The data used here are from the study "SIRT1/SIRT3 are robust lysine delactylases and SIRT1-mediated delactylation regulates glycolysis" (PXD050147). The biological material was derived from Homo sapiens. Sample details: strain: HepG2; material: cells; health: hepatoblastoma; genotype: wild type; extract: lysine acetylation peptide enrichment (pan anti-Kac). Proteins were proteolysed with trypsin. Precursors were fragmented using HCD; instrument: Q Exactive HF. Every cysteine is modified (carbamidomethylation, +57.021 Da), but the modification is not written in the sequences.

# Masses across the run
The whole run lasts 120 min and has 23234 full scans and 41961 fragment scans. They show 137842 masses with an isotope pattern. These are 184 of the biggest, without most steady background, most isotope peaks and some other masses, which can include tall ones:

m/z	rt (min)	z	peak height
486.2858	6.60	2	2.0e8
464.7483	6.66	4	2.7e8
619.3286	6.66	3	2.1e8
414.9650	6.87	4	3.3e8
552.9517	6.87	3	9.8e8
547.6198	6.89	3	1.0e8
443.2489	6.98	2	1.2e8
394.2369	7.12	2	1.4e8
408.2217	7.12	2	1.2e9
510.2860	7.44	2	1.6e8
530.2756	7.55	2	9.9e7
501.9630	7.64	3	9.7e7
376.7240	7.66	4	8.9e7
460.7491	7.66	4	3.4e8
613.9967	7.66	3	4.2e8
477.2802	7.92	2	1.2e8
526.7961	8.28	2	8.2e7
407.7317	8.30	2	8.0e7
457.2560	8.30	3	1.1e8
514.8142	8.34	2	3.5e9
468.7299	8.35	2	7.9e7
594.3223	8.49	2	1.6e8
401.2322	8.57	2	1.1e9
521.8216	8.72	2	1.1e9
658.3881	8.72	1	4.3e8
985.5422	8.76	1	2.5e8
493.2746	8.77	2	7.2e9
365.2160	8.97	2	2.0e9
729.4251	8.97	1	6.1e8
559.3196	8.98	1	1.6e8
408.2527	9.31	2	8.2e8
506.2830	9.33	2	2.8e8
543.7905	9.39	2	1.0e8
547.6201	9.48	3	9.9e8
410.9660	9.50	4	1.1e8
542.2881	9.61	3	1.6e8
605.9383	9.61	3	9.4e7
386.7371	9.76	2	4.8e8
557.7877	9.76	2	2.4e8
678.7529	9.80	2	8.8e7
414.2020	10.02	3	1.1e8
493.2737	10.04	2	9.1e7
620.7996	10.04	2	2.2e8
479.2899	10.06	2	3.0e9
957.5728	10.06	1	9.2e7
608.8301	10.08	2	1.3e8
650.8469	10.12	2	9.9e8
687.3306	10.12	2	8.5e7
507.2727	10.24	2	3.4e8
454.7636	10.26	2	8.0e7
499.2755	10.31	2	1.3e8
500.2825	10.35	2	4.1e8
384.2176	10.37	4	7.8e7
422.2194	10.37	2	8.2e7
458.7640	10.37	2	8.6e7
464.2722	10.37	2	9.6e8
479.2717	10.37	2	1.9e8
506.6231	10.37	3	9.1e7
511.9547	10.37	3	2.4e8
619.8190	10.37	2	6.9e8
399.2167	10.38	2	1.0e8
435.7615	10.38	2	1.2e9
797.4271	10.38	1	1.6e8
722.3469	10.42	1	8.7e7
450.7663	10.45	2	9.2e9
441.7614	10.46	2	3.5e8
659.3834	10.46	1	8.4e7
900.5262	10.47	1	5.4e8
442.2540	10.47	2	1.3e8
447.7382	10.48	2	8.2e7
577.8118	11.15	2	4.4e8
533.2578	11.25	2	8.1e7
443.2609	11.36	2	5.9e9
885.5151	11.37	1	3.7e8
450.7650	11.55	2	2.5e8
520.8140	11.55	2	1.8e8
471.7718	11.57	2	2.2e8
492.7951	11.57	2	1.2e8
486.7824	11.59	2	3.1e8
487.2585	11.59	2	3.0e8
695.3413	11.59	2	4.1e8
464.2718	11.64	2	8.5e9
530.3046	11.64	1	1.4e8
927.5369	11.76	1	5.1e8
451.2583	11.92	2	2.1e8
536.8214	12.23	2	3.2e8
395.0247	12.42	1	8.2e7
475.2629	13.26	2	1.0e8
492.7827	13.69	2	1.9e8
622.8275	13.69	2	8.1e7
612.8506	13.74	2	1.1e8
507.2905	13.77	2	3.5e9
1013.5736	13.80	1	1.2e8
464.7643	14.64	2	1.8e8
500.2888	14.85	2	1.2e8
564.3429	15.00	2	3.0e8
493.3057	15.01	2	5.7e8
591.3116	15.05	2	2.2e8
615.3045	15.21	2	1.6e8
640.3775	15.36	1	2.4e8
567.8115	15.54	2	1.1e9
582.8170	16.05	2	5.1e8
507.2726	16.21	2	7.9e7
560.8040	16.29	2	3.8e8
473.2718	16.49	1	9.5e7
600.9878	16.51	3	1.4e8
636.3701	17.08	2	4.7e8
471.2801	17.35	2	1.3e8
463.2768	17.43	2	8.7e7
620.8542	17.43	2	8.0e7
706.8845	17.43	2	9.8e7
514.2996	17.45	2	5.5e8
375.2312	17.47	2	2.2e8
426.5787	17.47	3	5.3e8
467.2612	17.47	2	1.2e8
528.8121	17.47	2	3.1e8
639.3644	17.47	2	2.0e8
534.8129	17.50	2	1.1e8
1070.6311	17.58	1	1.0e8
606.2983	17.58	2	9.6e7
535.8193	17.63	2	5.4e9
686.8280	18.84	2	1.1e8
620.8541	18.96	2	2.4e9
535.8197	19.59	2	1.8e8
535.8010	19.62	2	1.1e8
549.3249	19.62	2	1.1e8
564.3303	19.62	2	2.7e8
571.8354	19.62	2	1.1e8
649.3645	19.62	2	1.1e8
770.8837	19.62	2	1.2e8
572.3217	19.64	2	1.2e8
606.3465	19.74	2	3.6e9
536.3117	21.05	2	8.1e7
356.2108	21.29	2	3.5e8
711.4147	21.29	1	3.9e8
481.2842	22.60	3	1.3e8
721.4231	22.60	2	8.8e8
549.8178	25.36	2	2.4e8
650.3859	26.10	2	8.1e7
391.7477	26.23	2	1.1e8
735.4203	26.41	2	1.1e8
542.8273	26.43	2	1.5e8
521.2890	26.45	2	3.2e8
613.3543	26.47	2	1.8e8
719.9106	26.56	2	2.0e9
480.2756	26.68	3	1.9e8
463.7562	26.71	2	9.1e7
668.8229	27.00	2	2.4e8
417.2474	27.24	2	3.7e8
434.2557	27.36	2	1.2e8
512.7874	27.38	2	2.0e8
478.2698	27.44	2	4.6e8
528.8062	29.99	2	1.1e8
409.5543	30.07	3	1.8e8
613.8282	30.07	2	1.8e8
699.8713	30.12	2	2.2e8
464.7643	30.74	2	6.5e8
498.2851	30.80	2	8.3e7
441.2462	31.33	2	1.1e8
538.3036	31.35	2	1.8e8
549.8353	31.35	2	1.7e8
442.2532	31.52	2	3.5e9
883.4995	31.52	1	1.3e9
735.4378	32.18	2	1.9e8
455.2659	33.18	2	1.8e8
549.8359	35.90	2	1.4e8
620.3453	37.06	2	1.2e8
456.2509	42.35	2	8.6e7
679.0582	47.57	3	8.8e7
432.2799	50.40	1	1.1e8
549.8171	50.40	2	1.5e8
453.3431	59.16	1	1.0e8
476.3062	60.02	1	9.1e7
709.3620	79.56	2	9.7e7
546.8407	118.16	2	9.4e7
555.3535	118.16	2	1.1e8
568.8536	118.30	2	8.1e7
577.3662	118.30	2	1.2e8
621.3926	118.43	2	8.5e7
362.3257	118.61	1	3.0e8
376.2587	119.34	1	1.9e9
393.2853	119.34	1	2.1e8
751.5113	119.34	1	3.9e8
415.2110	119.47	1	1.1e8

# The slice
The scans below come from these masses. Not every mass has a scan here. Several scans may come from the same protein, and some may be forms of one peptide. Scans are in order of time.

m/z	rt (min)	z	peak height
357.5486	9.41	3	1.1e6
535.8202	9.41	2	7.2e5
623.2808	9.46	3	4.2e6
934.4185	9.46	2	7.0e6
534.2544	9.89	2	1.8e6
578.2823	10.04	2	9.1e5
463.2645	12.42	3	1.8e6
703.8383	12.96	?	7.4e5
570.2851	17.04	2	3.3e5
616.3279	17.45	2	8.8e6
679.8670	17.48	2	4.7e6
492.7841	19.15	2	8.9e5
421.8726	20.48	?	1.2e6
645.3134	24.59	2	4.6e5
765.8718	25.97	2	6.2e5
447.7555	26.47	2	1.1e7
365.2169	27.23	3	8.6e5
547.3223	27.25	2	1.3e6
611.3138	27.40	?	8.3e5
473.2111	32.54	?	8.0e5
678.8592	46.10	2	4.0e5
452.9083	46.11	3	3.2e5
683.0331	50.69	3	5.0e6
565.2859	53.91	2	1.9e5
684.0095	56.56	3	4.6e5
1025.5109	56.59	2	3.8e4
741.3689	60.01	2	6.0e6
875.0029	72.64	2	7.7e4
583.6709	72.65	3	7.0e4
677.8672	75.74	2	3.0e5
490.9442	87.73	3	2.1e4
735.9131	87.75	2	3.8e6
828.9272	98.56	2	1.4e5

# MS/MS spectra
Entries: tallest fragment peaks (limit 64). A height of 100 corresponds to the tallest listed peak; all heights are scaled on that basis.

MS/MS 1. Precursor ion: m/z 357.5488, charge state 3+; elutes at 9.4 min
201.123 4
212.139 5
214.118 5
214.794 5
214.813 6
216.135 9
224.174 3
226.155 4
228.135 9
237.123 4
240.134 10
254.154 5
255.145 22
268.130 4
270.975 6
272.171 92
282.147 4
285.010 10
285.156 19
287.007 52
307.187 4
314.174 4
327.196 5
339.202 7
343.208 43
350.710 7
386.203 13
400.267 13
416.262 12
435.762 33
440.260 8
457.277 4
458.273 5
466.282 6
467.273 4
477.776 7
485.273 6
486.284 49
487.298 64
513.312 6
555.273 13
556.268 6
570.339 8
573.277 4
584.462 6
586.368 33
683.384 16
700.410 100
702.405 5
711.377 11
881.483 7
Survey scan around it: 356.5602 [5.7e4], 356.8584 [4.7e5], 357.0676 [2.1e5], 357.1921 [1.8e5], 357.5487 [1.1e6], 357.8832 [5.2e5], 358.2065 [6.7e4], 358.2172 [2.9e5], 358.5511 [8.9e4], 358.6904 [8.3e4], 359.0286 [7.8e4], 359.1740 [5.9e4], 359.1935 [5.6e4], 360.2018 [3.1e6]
Assigned peaks: 201.12 (b2); 214.12 (internal NV); 216.14 (internal SK); 226.16 (internal KP); 255.15 (y2-17); 272.17 (y2); 285.16 (internal K(ac)N); 350.71 (y6^2+); 386.20 (internal TK(ac)N); 400.27 (y3); 435.76 (y7^2+); 457.28 (a4); 477.78 (y8-17^2+); 485.27 (b4); 486.28 (y8^2+); 487.30 (y4); 586.37 (y5); 683.38 (y6-17); 700.41 (y6)
Peptide: VTK(ac)NVSKPR
Confidence: 99%

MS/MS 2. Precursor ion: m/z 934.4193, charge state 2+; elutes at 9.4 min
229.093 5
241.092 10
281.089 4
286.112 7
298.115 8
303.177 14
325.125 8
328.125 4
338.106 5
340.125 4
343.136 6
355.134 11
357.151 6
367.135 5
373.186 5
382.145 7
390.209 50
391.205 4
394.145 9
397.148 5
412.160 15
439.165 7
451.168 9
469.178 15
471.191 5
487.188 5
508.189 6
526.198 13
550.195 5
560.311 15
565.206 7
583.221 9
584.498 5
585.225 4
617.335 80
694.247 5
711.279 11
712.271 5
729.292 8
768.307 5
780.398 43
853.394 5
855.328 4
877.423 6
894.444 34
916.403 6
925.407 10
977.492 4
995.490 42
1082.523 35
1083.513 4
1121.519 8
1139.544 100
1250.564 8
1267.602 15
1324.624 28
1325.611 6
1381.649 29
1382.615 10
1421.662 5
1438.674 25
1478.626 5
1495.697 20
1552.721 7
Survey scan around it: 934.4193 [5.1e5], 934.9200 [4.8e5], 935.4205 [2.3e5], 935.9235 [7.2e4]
Assigned peaks: 229.09 (internal GGGG); 241.09 (b4-18); 298.12 (b5-18); 303.18 (y2); 355.13 (b6-18); 373.19 (y3-17); 390.21 (y3); 412.16 (b7-18); 469.18 (b8-18); 487.19 (b8); 526.20 (b9-18); 560.31 (y4); 583.22 (b10-18); 617.34 (y5); 711.28 (b11-18); 712.27 (b11-17); 729.29 (b11); 768.31 (b12-18); 780.40 (y6); 853.39 (y19-18^2+); 855.33 (b13-18); 877.42 (y7-17); 894.44 (y7); 925.41 (parent-18^2+); 995.49 (y8); 1082.52 (y9); 1139.54 (y10); 1250.56 (y11-17); 1267.60 (y11); 1324.62 (y12); 1381.65 (y13); 1438.67 (y14); 1478.63 (b18); 1495.70 (y15); 1552.72 (y16)
Peptide: GSGGGGGGGGQGSTNYGK(ac)SQR
Confidence: 99%

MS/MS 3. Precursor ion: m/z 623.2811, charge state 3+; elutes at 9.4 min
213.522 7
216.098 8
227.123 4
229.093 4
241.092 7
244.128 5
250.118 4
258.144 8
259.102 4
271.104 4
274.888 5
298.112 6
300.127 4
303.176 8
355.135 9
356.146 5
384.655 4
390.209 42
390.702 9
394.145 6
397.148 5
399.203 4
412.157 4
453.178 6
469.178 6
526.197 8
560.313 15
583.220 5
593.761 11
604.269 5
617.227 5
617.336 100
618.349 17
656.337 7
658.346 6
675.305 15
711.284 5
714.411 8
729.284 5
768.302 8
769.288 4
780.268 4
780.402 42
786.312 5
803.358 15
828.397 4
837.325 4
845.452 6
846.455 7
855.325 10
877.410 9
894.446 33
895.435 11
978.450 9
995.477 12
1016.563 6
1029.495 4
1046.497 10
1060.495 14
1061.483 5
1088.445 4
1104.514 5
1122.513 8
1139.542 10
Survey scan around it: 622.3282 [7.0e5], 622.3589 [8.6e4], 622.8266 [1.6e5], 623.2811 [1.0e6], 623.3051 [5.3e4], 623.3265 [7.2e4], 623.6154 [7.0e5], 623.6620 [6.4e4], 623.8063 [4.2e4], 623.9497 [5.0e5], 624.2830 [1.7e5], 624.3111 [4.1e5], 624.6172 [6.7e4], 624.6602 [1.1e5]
The same neutral mass as scan 2, at another charge and at about the same time. Recurring here: that scan's y2, y3, y4, y5, y6, y7, y8 and y10.
Assigned peaks: 216.10 (internal TN); 229.09 (internal GGGG); 241.09 (b4-18); 258.14 (internal K(ac)S); 259.10 (b4); 298.11 (b5-18); 303.18 (y2); 355.14 (b6-18); 390.21 (y3); 390.70 (y6^2+); 412.16 (b7-18); 469.18 (b8-18); 526.20 (b9-18); 560.31 (y4); 583.22 (b10-18); 604.27 (y20^3+); 617.34 (y5); 711.28 (b11-18); 729.28 (b11); 768.30 (b12-18); 769.29 (b12-17); 780.40 (y6); 786.31 (b12); 855.33 (b13-18); 877.41 (y7-17); 894.45 (y7); 978.45 (y8-17); 995.48 (y8); 1088.45 (b15); 1122.51 (y10-17); 1139.54 (y10)
Peptide: GSGGGGGGGGQGSTNYGK(ac)SQR
Confidence: 99%

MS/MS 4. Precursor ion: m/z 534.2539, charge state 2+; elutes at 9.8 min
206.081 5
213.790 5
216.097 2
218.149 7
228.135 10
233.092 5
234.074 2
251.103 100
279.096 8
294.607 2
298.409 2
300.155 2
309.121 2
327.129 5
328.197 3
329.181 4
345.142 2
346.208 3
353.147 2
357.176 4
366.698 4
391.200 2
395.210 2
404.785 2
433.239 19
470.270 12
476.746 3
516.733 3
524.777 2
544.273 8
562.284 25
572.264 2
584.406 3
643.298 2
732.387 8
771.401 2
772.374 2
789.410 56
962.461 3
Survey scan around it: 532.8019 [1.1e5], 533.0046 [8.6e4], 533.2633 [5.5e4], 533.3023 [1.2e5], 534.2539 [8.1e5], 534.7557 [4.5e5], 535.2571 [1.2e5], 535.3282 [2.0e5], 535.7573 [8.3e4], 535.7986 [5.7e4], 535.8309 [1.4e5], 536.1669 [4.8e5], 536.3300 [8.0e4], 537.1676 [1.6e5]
Assigned peaks: 216.10 (internal SQ); 218.15 (y2); 228.14 (internal GK(ac)); 251.10 (a2); 279.10 (b2); 300.16 (internal K(ac)E); 327.13 (internal ESQ-18); 328.20 (y3-18); 329.18 (y3-17); 345.14 (internal ESQ); 346.21 (y3); 357.18 (internal GK(ac)E); 366.70 (y6^2+); 391.20 (internal YGK(ac)); 395.21 (y7^2+); 433.24 (y4); 476.75 (y8^2+); 544.27 (y5-18); 562.28 (y5); 732.39 (y6); 771.40 (y7-18); 772.37 (y7-17); 789.41 (y7)
Peptide: DYGK(ac)ESQAK
Confidence: 99%

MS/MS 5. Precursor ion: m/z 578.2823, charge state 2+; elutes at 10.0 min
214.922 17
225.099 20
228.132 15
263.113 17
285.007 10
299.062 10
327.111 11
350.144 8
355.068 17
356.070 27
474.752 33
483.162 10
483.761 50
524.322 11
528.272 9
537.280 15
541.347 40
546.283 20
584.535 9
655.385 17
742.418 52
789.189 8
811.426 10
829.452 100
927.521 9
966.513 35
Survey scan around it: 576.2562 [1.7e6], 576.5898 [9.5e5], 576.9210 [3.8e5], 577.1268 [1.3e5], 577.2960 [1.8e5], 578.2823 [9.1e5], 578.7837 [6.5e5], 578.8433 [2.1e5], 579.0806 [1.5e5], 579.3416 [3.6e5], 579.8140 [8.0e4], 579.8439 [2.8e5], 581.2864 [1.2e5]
Assigned peaks: 225.10 (internal HS); 263.11 (b2-64); 327.11 (b2); 350.14 (b3-64); 474.75 (y8-18^2+); 483.16 (b4-18); 483.76 (y8^2+); 524.32 (y4-17); 541.35 (y4); 546.28 (parent-64^2+); 655.39 (y5); 742.42 (y6); 811.43 (y7-18); 829.45 (y7); 966.51 (y8)
Peptide: (ac)-M(ox)HSSNPK(ac)VR
Confidence: 99%

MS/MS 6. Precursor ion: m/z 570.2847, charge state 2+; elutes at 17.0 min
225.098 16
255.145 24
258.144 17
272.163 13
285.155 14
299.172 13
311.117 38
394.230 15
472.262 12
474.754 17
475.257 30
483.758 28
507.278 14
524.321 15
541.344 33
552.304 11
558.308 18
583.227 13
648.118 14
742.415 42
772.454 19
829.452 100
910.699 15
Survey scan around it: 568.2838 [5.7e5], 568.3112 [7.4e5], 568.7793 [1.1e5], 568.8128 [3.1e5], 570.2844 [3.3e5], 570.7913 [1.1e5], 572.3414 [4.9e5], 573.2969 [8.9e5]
Compared with scan 5, the neutral mass is about 16.00 Da lighter. Shared peaks include scan 5's y4, y6, y7 and y8^2+. Moved by the same mass: that scan's b2 to 311.12.
Assigned peaks: 225.10 (internal HS); 311.12 (b2); 474.75 (y8-18^2+); 483.76 (y8^2+); 524.32 (y4-17); 541.34 (y4); 742.42 (y6); 829.45 (y7)
Peptide: (ac)-MHSSNPK(ac)VR
Confidence: 99%

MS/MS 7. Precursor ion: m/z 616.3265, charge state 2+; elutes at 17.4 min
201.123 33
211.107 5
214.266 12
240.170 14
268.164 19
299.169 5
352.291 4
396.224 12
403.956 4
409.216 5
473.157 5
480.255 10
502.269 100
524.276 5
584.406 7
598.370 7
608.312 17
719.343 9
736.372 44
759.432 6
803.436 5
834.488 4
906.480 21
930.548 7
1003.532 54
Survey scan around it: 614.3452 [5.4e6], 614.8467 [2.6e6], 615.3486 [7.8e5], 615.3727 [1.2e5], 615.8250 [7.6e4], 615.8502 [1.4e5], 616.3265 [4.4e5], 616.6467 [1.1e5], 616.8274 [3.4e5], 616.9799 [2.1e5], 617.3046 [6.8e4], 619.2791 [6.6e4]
Assigned peaks: 201.12 (a2); 211.11 (b2-18); 240.17 (internal PK(ac)-28); 268.16 (internal PK(ac)); 299.17 (internal K(ac)Q); 396.22 (internal PK(ac)Q); 409.22 (y3); 480.26 (y4); 502.27 (y8^2+); 608.31 (y5); 719.34 (y6-17); 736.37 (y6); 906.48 (y7); 1003.53 (y8)
Peptide: EVPK(ac)QQAAYR
Confidence: 99%

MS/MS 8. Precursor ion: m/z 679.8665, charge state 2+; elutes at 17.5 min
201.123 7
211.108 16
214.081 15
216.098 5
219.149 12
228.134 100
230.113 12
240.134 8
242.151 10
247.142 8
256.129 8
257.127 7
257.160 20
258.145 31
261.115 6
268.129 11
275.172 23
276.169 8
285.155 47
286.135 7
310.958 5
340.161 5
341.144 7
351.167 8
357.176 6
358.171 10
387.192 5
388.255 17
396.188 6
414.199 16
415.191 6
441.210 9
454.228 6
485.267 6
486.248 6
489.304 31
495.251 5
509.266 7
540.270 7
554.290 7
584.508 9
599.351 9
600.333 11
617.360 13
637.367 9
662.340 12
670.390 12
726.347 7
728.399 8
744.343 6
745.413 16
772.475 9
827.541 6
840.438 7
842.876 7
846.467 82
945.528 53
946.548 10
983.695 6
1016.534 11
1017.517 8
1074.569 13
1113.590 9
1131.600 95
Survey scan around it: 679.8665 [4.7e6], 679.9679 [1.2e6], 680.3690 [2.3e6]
Assigned peaks: 201.12 (internal VT); 211.11 (b2-17); 228.13 (b2); 230.11 (internal TQ); 242.15 (internal IQ); 257.16 (a3); 258.15 (y2-17); 268.13 (b3-17); 275.17 (y2); 285.16 (b3); 340.16 (internal TQQ-18); 357.18 (internal K(ac)GE); 358.17 (internal TQQ); 388.26 (y3); 396.19 (b4-18); 414.20 (b4); 486.25 (b9^2+); 489.30 (y4); 495.25 (b5-18); 599.35 (y5-18); 600.33 (y5-17); 617.36 (y5); 728.40 (y6-17); 745.41 (y6); 846.47 (y7); 945.53 (y8); 1074.57 (y9); 1113.59 (y10-18); 1131.60 (y10)
Peptide: GK(ac)GEVTQQTIQK
Confidence: 99%

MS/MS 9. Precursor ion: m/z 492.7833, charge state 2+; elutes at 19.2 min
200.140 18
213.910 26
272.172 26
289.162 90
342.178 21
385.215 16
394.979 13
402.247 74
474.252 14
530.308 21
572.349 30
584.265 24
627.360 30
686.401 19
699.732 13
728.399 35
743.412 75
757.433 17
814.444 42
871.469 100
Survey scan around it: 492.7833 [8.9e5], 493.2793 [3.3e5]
Assigned peaks: 289.16 (y3); 342.18 (internal GNK(ac)); 385.22 (y4-17); 402.25 (y4); 572.35 (y5); 686.40 (y6); 743.41 (y7); 814.44 (y8); 871.47 (y9)
Peptide: LGAGNK(ac)IGGR
Confidence: 99%

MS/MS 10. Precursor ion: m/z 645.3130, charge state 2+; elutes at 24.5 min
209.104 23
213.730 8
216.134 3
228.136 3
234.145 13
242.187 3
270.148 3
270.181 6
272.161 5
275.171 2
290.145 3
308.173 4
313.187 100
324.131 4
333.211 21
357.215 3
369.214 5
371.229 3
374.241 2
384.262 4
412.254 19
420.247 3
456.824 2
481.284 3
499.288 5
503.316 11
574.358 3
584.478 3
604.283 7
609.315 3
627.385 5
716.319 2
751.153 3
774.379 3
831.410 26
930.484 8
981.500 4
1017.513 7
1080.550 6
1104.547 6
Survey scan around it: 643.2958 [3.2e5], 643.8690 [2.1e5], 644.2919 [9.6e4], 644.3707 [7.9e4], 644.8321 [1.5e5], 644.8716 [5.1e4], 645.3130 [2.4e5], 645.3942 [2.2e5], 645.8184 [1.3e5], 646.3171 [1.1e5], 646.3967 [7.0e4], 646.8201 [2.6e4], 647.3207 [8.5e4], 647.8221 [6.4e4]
Assigned peaks: 290.15 (y2); 604.28 (y4); 774.38 (y5); 831.41 (y6); 930.48 (y7); 1017.51 (y8); 1104.55 (y9)
Peptide: ANSSVGK(ac)WQDR
Confidence: 99%

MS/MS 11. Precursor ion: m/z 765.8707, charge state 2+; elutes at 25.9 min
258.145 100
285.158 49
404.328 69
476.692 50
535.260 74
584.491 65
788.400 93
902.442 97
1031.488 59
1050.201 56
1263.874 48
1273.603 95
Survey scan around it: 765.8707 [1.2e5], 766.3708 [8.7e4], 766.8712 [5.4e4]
Assigned peaks: 258.15 (b2); 535.26 (y4); 788.40 (y7); 902.44 (y8); 1031.49 (y9); 1273.60 (y11)
Peptide: SK(ac)NQENGPVCSLR
Confidence: 90%

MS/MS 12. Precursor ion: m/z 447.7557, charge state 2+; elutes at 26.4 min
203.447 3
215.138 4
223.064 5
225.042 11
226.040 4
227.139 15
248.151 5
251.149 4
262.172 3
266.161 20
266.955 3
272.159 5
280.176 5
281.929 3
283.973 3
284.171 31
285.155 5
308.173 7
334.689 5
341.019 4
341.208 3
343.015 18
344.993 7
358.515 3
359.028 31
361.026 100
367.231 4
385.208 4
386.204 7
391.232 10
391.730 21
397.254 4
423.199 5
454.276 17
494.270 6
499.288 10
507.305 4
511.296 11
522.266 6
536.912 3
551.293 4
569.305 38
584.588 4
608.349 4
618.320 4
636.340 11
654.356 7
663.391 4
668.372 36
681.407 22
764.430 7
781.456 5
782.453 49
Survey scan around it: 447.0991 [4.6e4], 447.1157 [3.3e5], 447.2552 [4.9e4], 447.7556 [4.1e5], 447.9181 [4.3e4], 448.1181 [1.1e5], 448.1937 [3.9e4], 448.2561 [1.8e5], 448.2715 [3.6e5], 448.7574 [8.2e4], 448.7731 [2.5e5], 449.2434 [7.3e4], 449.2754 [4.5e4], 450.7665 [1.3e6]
Assigned peaks: 227.14 (b2); 266.16 (y2-18); 284.17 (y2); 285.16 (y4^2+); 334.69 (y5^2+); 385.21 (internal VDK(ac)); 391.23 (y6^2+); 423.20 (internal DK(ac)H); 454.28 (y3); 522.27 (internal VDK(ac)H); 551.29 (y4-18); 569.31 (y4); 668.37 (y5); 764.43 (y6-17); 781.46 (y6)
Peptide: (ac)-ALVDK(ac)HK
Confidence: 99%

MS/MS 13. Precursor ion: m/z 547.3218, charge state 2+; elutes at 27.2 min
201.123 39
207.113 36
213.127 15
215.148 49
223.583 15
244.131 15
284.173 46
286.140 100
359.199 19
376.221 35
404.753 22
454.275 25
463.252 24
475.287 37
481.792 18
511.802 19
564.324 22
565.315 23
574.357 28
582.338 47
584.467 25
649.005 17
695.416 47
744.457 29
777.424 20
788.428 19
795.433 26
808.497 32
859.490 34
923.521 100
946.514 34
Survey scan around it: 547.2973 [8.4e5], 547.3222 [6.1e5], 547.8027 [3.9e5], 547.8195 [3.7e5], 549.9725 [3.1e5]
Assigned peaks: 284.17 (y2); 286.14 (b3); 404.75 (y6^2+); 454.28 (y3); 511.80 (y8^2+); 564.32 (y4-18); 565.32 (y4-17); 582.34 (y4); 695.42 (y5); 808.50 (y6); 923.52 (y7)
Peptide: AVDLIQK(ac)HK
Confidence: 99%

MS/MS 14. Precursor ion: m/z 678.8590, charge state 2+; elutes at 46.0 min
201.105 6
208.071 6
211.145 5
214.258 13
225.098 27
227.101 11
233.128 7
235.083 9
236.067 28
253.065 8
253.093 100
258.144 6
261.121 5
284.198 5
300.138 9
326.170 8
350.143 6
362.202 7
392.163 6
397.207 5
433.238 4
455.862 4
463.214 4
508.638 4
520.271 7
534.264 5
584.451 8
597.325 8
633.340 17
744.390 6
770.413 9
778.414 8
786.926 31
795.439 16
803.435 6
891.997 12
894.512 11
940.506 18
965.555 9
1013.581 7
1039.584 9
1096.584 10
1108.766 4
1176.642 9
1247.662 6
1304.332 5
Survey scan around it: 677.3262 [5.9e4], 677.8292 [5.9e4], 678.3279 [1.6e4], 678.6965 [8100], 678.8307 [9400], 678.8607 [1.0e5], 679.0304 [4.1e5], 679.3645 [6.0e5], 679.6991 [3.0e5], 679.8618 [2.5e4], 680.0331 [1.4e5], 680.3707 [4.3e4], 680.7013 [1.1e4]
Assigned peaks: 233.13 (a2); 261.12 (b2); 392.16 (b3); 597.33 (y11^2+); 778.41 (y7-17); 795.44 (y7); 894.51 (y8); 965.56 (y9); 1096.58 (y10); 1176.64 (y11-17)
Peptide: YPMAVGLNK(ac)GHK
Confidence: 85%

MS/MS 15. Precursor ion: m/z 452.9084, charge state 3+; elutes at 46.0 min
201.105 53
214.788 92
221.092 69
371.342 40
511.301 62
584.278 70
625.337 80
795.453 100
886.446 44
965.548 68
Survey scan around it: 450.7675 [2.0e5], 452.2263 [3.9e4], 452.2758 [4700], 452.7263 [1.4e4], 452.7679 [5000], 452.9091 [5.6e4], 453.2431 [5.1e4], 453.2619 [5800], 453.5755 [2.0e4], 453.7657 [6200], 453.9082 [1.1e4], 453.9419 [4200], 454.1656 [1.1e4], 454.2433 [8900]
Assigned peaks: 511.30 (y4); 625.34 (y5); 795.45 (y7); 965.55 (y9)
Peptide: YPMAVGLNK(ac)GHK
Confidence: 90%

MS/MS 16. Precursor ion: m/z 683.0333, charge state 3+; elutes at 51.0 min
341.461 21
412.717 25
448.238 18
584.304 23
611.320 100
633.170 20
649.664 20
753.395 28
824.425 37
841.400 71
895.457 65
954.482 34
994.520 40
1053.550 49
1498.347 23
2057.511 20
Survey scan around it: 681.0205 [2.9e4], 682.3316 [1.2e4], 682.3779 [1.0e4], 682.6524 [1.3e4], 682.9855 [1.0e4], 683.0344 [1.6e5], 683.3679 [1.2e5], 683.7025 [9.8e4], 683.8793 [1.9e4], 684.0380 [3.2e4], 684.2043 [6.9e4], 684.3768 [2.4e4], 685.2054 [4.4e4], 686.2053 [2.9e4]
Assigned peaks: 412.72 (b10^2+); 448.24 (b11^2+); 611.32 (y5); 753.40 (b9); 824.43 (b10); 841.40 (y7); 895.46 (b11); 954.48 (y8); 994.52 (b12); 1053.55 (y9)
Peptide: PATAGK(ac)AGGAAVVITEPEHTK
Confidence: 90%

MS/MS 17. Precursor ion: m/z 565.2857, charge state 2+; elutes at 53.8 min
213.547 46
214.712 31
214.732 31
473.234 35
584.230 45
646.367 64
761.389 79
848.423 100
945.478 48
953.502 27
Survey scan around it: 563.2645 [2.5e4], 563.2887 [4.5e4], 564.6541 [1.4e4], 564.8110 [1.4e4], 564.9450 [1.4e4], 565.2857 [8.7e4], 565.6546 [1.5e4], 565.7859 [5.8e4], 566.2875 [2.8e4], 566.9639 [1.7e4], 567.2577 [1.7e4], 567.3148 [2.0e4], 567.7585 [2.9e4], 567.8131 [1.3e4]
Assigned peaks: 473.23 (y8^2+); 646.37 (y5); 761.39 (y6); 848.42 (y7); 945.48 (y8)
Peptide: (ac)-AAPSDGFK(ac)PR
Confidence: 90%

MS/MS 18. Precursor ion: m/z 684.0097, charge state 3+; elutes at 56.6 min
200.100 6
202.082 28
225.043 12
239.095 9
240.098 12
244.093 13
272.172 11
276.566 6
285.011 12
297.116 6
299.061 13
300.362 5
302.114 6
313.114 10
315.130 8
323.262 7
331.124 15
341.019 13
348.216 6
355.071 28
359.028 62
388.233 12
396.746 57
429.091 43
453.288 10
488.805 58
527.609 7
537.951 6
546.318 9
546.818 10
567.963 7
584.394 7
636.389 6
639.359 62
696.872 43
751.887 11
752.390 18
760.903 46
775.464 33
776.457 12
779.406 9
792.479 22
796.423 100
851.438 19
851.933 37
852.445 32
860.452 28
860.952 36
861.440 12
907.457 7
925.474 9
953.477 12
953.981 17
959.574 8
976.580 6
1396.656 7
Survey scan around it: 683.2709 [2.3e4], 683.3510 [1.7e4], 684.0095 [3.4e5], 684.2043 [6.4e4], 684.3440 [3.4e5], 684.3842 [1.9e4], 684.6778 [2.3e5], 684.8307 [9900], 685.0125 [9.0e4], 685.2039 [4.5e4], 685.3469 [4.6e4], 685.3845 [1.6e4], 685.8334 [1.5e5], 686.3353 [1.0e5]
Assigned peaks: 202.08 (b3); 244.09 (internal QD); 272.17 (y2); 302.11 (internal DW); 313.11 (b4-18); 315.13 (internal GEQ); 331.12 (b4); 348.22 (y5^2+); 388.23 (y6-17^2+); 396.75 (y6^2+); 453.29 (y7^2+); 488.81 (y8^2+); 546.32 (y9^2+); 546.82 (y9^2+ 13C); 639.36 (y10^2+); 696.87 (y11^2+); 751.89 (y12-18^2+); 752.39 (y12-17^2+); 760.90 (y12^2+); 775.46 (y6-17); 792.48 (y6); 796.42 (y13^2+); 851.44 (y14-18^2+); 851.93 (y14-17^2+); 860.45 (y14^2+); 860.95 (y14^2+ 13C); 953.48 (y16^2+); 953.98 (y16^2+ 13C); 959.57 (y8-17)
Peptide: SGGEQAQDWDALPPK(ac)RPR
Confidence: 99%

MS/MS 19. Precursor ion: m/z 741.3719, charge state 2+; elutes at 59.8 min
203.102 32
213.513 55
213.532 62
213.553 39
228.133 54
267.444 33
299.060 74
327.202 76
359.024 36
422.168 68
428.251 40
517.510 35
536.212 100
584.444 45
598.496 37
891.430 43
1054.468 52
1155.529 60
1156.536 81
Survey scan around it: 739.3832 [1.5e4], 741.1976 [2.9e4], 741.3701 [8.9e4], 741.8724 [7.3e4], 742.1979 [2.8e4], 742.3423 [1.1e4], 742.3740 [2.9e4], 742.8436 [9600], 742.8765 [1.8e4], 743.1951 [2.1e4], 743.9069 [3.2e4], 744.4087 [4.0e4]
Assigned peaks: 228.13 (internal GK(ac)); 327.20 (b3); 422.17 (y3); 428.25 (b4); 536.21 (y4); 891.43 (y7); 1054.47 (y8); 1155.53 (y9); 1156.54 (y9 13C)
Peptide: VGK(ac)TYELLNCDK
Confidence: 90%

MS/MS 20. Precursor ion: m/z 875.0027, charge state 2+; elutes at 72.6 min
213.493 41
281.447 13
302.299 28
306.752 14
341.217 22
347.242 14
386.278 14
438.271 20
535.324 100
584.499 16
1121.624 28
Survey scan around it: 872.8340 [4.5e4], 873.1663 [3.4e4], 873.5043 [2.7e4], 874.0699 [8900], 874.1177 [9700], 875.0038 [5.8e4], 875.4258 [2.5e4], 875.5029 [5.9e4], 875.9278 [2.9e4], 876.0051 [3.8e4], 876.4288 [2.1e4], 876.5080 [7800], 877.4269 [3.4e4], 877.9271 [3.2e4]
Assigned peaks: 341.22 (y3); 438.27 (y4); 535.32 (y5); 1121.62 (y10)
Peptide: VVITQSPGK(ac)YVPPPPK
Confidence: 90%

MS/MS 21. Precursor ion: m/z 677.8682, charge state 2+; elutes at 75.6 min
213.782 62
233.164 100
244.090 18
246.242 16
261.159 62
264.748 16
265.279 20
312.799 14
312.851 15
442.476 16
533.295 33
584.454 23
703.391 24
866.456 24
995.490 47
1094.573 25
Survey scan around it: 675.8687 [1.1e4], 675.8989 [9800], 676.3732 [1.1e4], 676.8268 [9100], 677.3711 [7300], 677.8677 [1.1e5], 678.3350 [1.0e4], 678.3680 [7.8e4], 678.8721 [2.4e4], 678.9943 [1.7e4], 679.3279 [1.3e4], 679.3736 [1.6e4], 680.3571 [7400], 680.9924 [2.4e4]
Assigned peaks: 233.16 (a2); 261.16 (b2); 533.30 (y5); 703.39 (y6); 866.46 (y7); 995.49 (y8); 1094.57 (y9)
Peptide: FLVEYK(ac)SAVEK
Confidence: 98%

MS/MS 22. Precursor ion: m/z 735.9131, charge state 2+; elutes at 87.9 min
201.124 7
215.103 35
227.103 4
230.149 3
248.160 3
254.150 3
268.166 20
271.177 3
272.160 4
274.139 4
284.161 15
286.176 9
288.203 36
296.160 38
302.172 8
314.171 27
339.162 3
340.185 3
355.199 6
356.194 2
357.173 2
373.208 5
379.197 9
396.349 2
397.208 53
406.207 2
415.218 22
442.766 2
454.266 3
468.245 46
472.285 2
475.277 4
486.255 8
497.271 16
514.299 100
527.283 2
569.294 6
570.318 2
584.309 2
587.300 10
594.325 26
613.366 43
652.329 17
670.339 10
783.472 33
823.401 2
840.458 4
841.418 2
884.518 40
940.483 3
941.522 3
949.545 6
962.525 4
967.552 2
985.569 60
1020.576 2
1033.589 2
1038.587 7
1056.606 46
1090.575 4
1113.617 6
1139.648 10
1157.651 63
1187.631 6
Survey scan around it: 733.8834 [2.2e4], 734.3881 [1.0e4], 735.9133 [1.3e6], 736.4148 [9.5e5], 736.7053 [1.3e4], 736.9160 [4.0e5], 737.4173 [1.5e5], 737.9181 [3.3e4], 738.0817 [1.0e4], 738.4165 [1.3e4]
Assigned peaks: 201.12 (internal TV); 215.10 (b2); 227.10 (internal PE); 254.15 (internal TK(ac)-18); 271.18 (y2-17); 272.16 (internal TK(ac)); 274.14 (internal TAT); 284.16 (internal TVT-18); 286.18 (a3); 288.20 (y2); 296.16 (b3-18); 302.17 (internal TVT); 314.17 (b3); 340.19 (internal PEI); 355.20 (internal TTK(ac)-18); 373.21 (internal TTK(ac)); 397.21 (b4-18); 415.22 (b4); 442.77 (y7^2+); 468.25 (b5-18); 486.26 (b5); 497.27 (y4-17); 514.30 (y4); 569.29 (b6-18); 587.30 (b6); 613.37 (y5); 670.34 (b7-18); 783.47 (y6); 884.52 (y7); 967.55 (y8-18); 985.57 (y8); 1038.59 (y9-18); 1056.61 (y9); 1139.65 (y10-18); 1157.65 (y10)
Peptide: (ac)-ATVTATTK(ac)VPEIR
Confidence: 99%

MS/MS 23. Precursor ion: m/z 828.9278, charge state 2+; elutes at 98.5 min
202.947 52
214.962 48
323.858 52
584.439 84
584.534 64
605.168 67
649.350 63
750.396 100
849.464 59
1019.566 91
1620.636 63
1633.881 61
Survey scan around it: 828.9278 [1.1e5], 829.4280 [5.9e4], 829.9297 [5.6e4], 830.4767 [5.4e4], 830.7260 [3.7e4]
Assigned peaks: 649.35 (y7); 750.40 (y8); 849.46 (y9); 1019.57 (y10)
Peptide: LDDFFK(ac)VTGSLSSAK
Confidence: 90%

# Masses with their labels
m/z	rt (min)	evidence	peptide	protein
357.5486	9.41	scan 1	VTK(ac)NVSKPR	RPL36
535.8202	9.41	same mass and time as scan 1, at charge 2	VTK(ac)NVSKPR	RPL36
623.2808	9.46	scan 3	GSGGGGGGGGQGSTNYGK(ac)SQR	a variant or close relative of HNRNPAB
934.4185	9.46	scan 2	GSGGGGGGGGQGSTNYGK(ac)SQR	a variant or close relative of HNRNPAB
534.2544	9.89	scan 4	DYGK(ac)ESQAK	RPS12
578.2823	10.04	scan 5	(ac)-M(ox)HSSNPK(ac)VR	BCL9
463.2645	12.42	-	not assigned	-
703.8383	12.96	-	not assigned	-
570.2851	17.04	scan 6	(ac)-MHSSNPK(ac)VR	BCL9
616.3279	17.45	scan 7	EVPK(ac)QQAAYR	RCC2
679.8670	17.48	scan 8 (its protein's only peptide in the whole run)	GK(ac)GEVTQQTIQK	SS18L1 (rests on one peptide)
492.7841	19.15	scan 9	LGAGNK(ac)IGGR	EMG1
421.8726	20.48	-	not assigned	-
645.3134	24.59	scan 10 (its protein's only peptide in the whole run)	ANSSVGK(ac)WQDR	FIP1L1 (rests on one peptide)
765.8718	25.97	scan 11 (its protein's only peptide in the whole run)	SK(ac)NQENGPVCSLR	USP3 (rests on one peptide)
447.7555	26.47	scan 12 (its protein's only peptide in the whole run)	(ac)-ALVDK(ac)HK	CTBP2 (rests on one peptide)
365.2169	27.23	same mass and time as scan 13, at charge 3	AVDLIQK(ac)HK	FEN1
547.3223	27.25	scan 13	AVDLIQK(ac)HK	FEN1
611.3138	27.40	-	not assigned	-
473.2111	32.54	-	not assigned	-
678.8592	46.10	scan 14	YPMAVGLNK(ac)GHK	RPL36
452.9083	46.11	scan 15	YPMAVGLNK(ac)GHK	RPL36
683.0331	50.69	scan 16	PATAGK(ac)AGGAAVVITEPEHTK	RCC2
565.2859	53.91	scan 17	(ac)-AAPSDGFK(ac)PR	EMG1
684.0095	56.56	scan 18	SGGEQAQDWDALPPK(ac)RPR	EMG1
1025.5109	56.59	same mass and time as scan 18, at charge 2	SGGEQAQDWDALPPK(ac)RPR	EMG1
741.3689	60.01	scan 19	VGK(ac)TYELLNCDK	EMG1
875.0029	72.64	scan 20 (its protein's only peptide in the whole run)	VVITQSPGK(ac)YVPPPPK	TMEM185B (rests on one peptide)
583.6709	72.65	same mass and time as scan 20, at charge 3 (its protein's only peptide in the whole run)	VVITQSPGK(ac)YVPPPPK	TMEM185B (rests on one peptide)
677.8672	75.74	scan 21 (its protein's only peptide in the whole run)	FLVEYK(ac)SAVEK	HAT1 (rests on one peptide)
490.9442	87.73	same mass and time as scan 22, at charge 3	(ac)-ATVTATTK(ac)VPEIR	RUVBL2
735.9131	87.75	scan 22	(ac)-ATVTATTK(ac)VPEIR	RUVBL2
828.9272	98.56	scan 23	LDDFFK(ac)VTGSLSSAK	FEN1

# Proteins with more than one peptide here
- Scans 1, 14 and 15: 2 peptides of Large ribosomal subunit protein eL36 (RPL36, Q9Y3U8). These scans cover residues 5-25 of its 105 residues.
- Scans 7 and 16: 2 peptides of Protein RCC2 (RCC2, Q9P258). These scans cover residues 72-92 and 121-130 of its 522 residues.
- Scans 9, 17, 18 and 19: 4 peptides of Ribosomal RNA small subunit methyltransferase NEP1 (EMG1, Q92979). These scans cover residues 2-11, 14-41 and 57-68 of its 244 residues.
- Scans 13 and 23: 2 peptides of Flap endonuclease 1 (FEN1, P39748). These scans cover residues 246-254 and 340-354 of its 380 residues.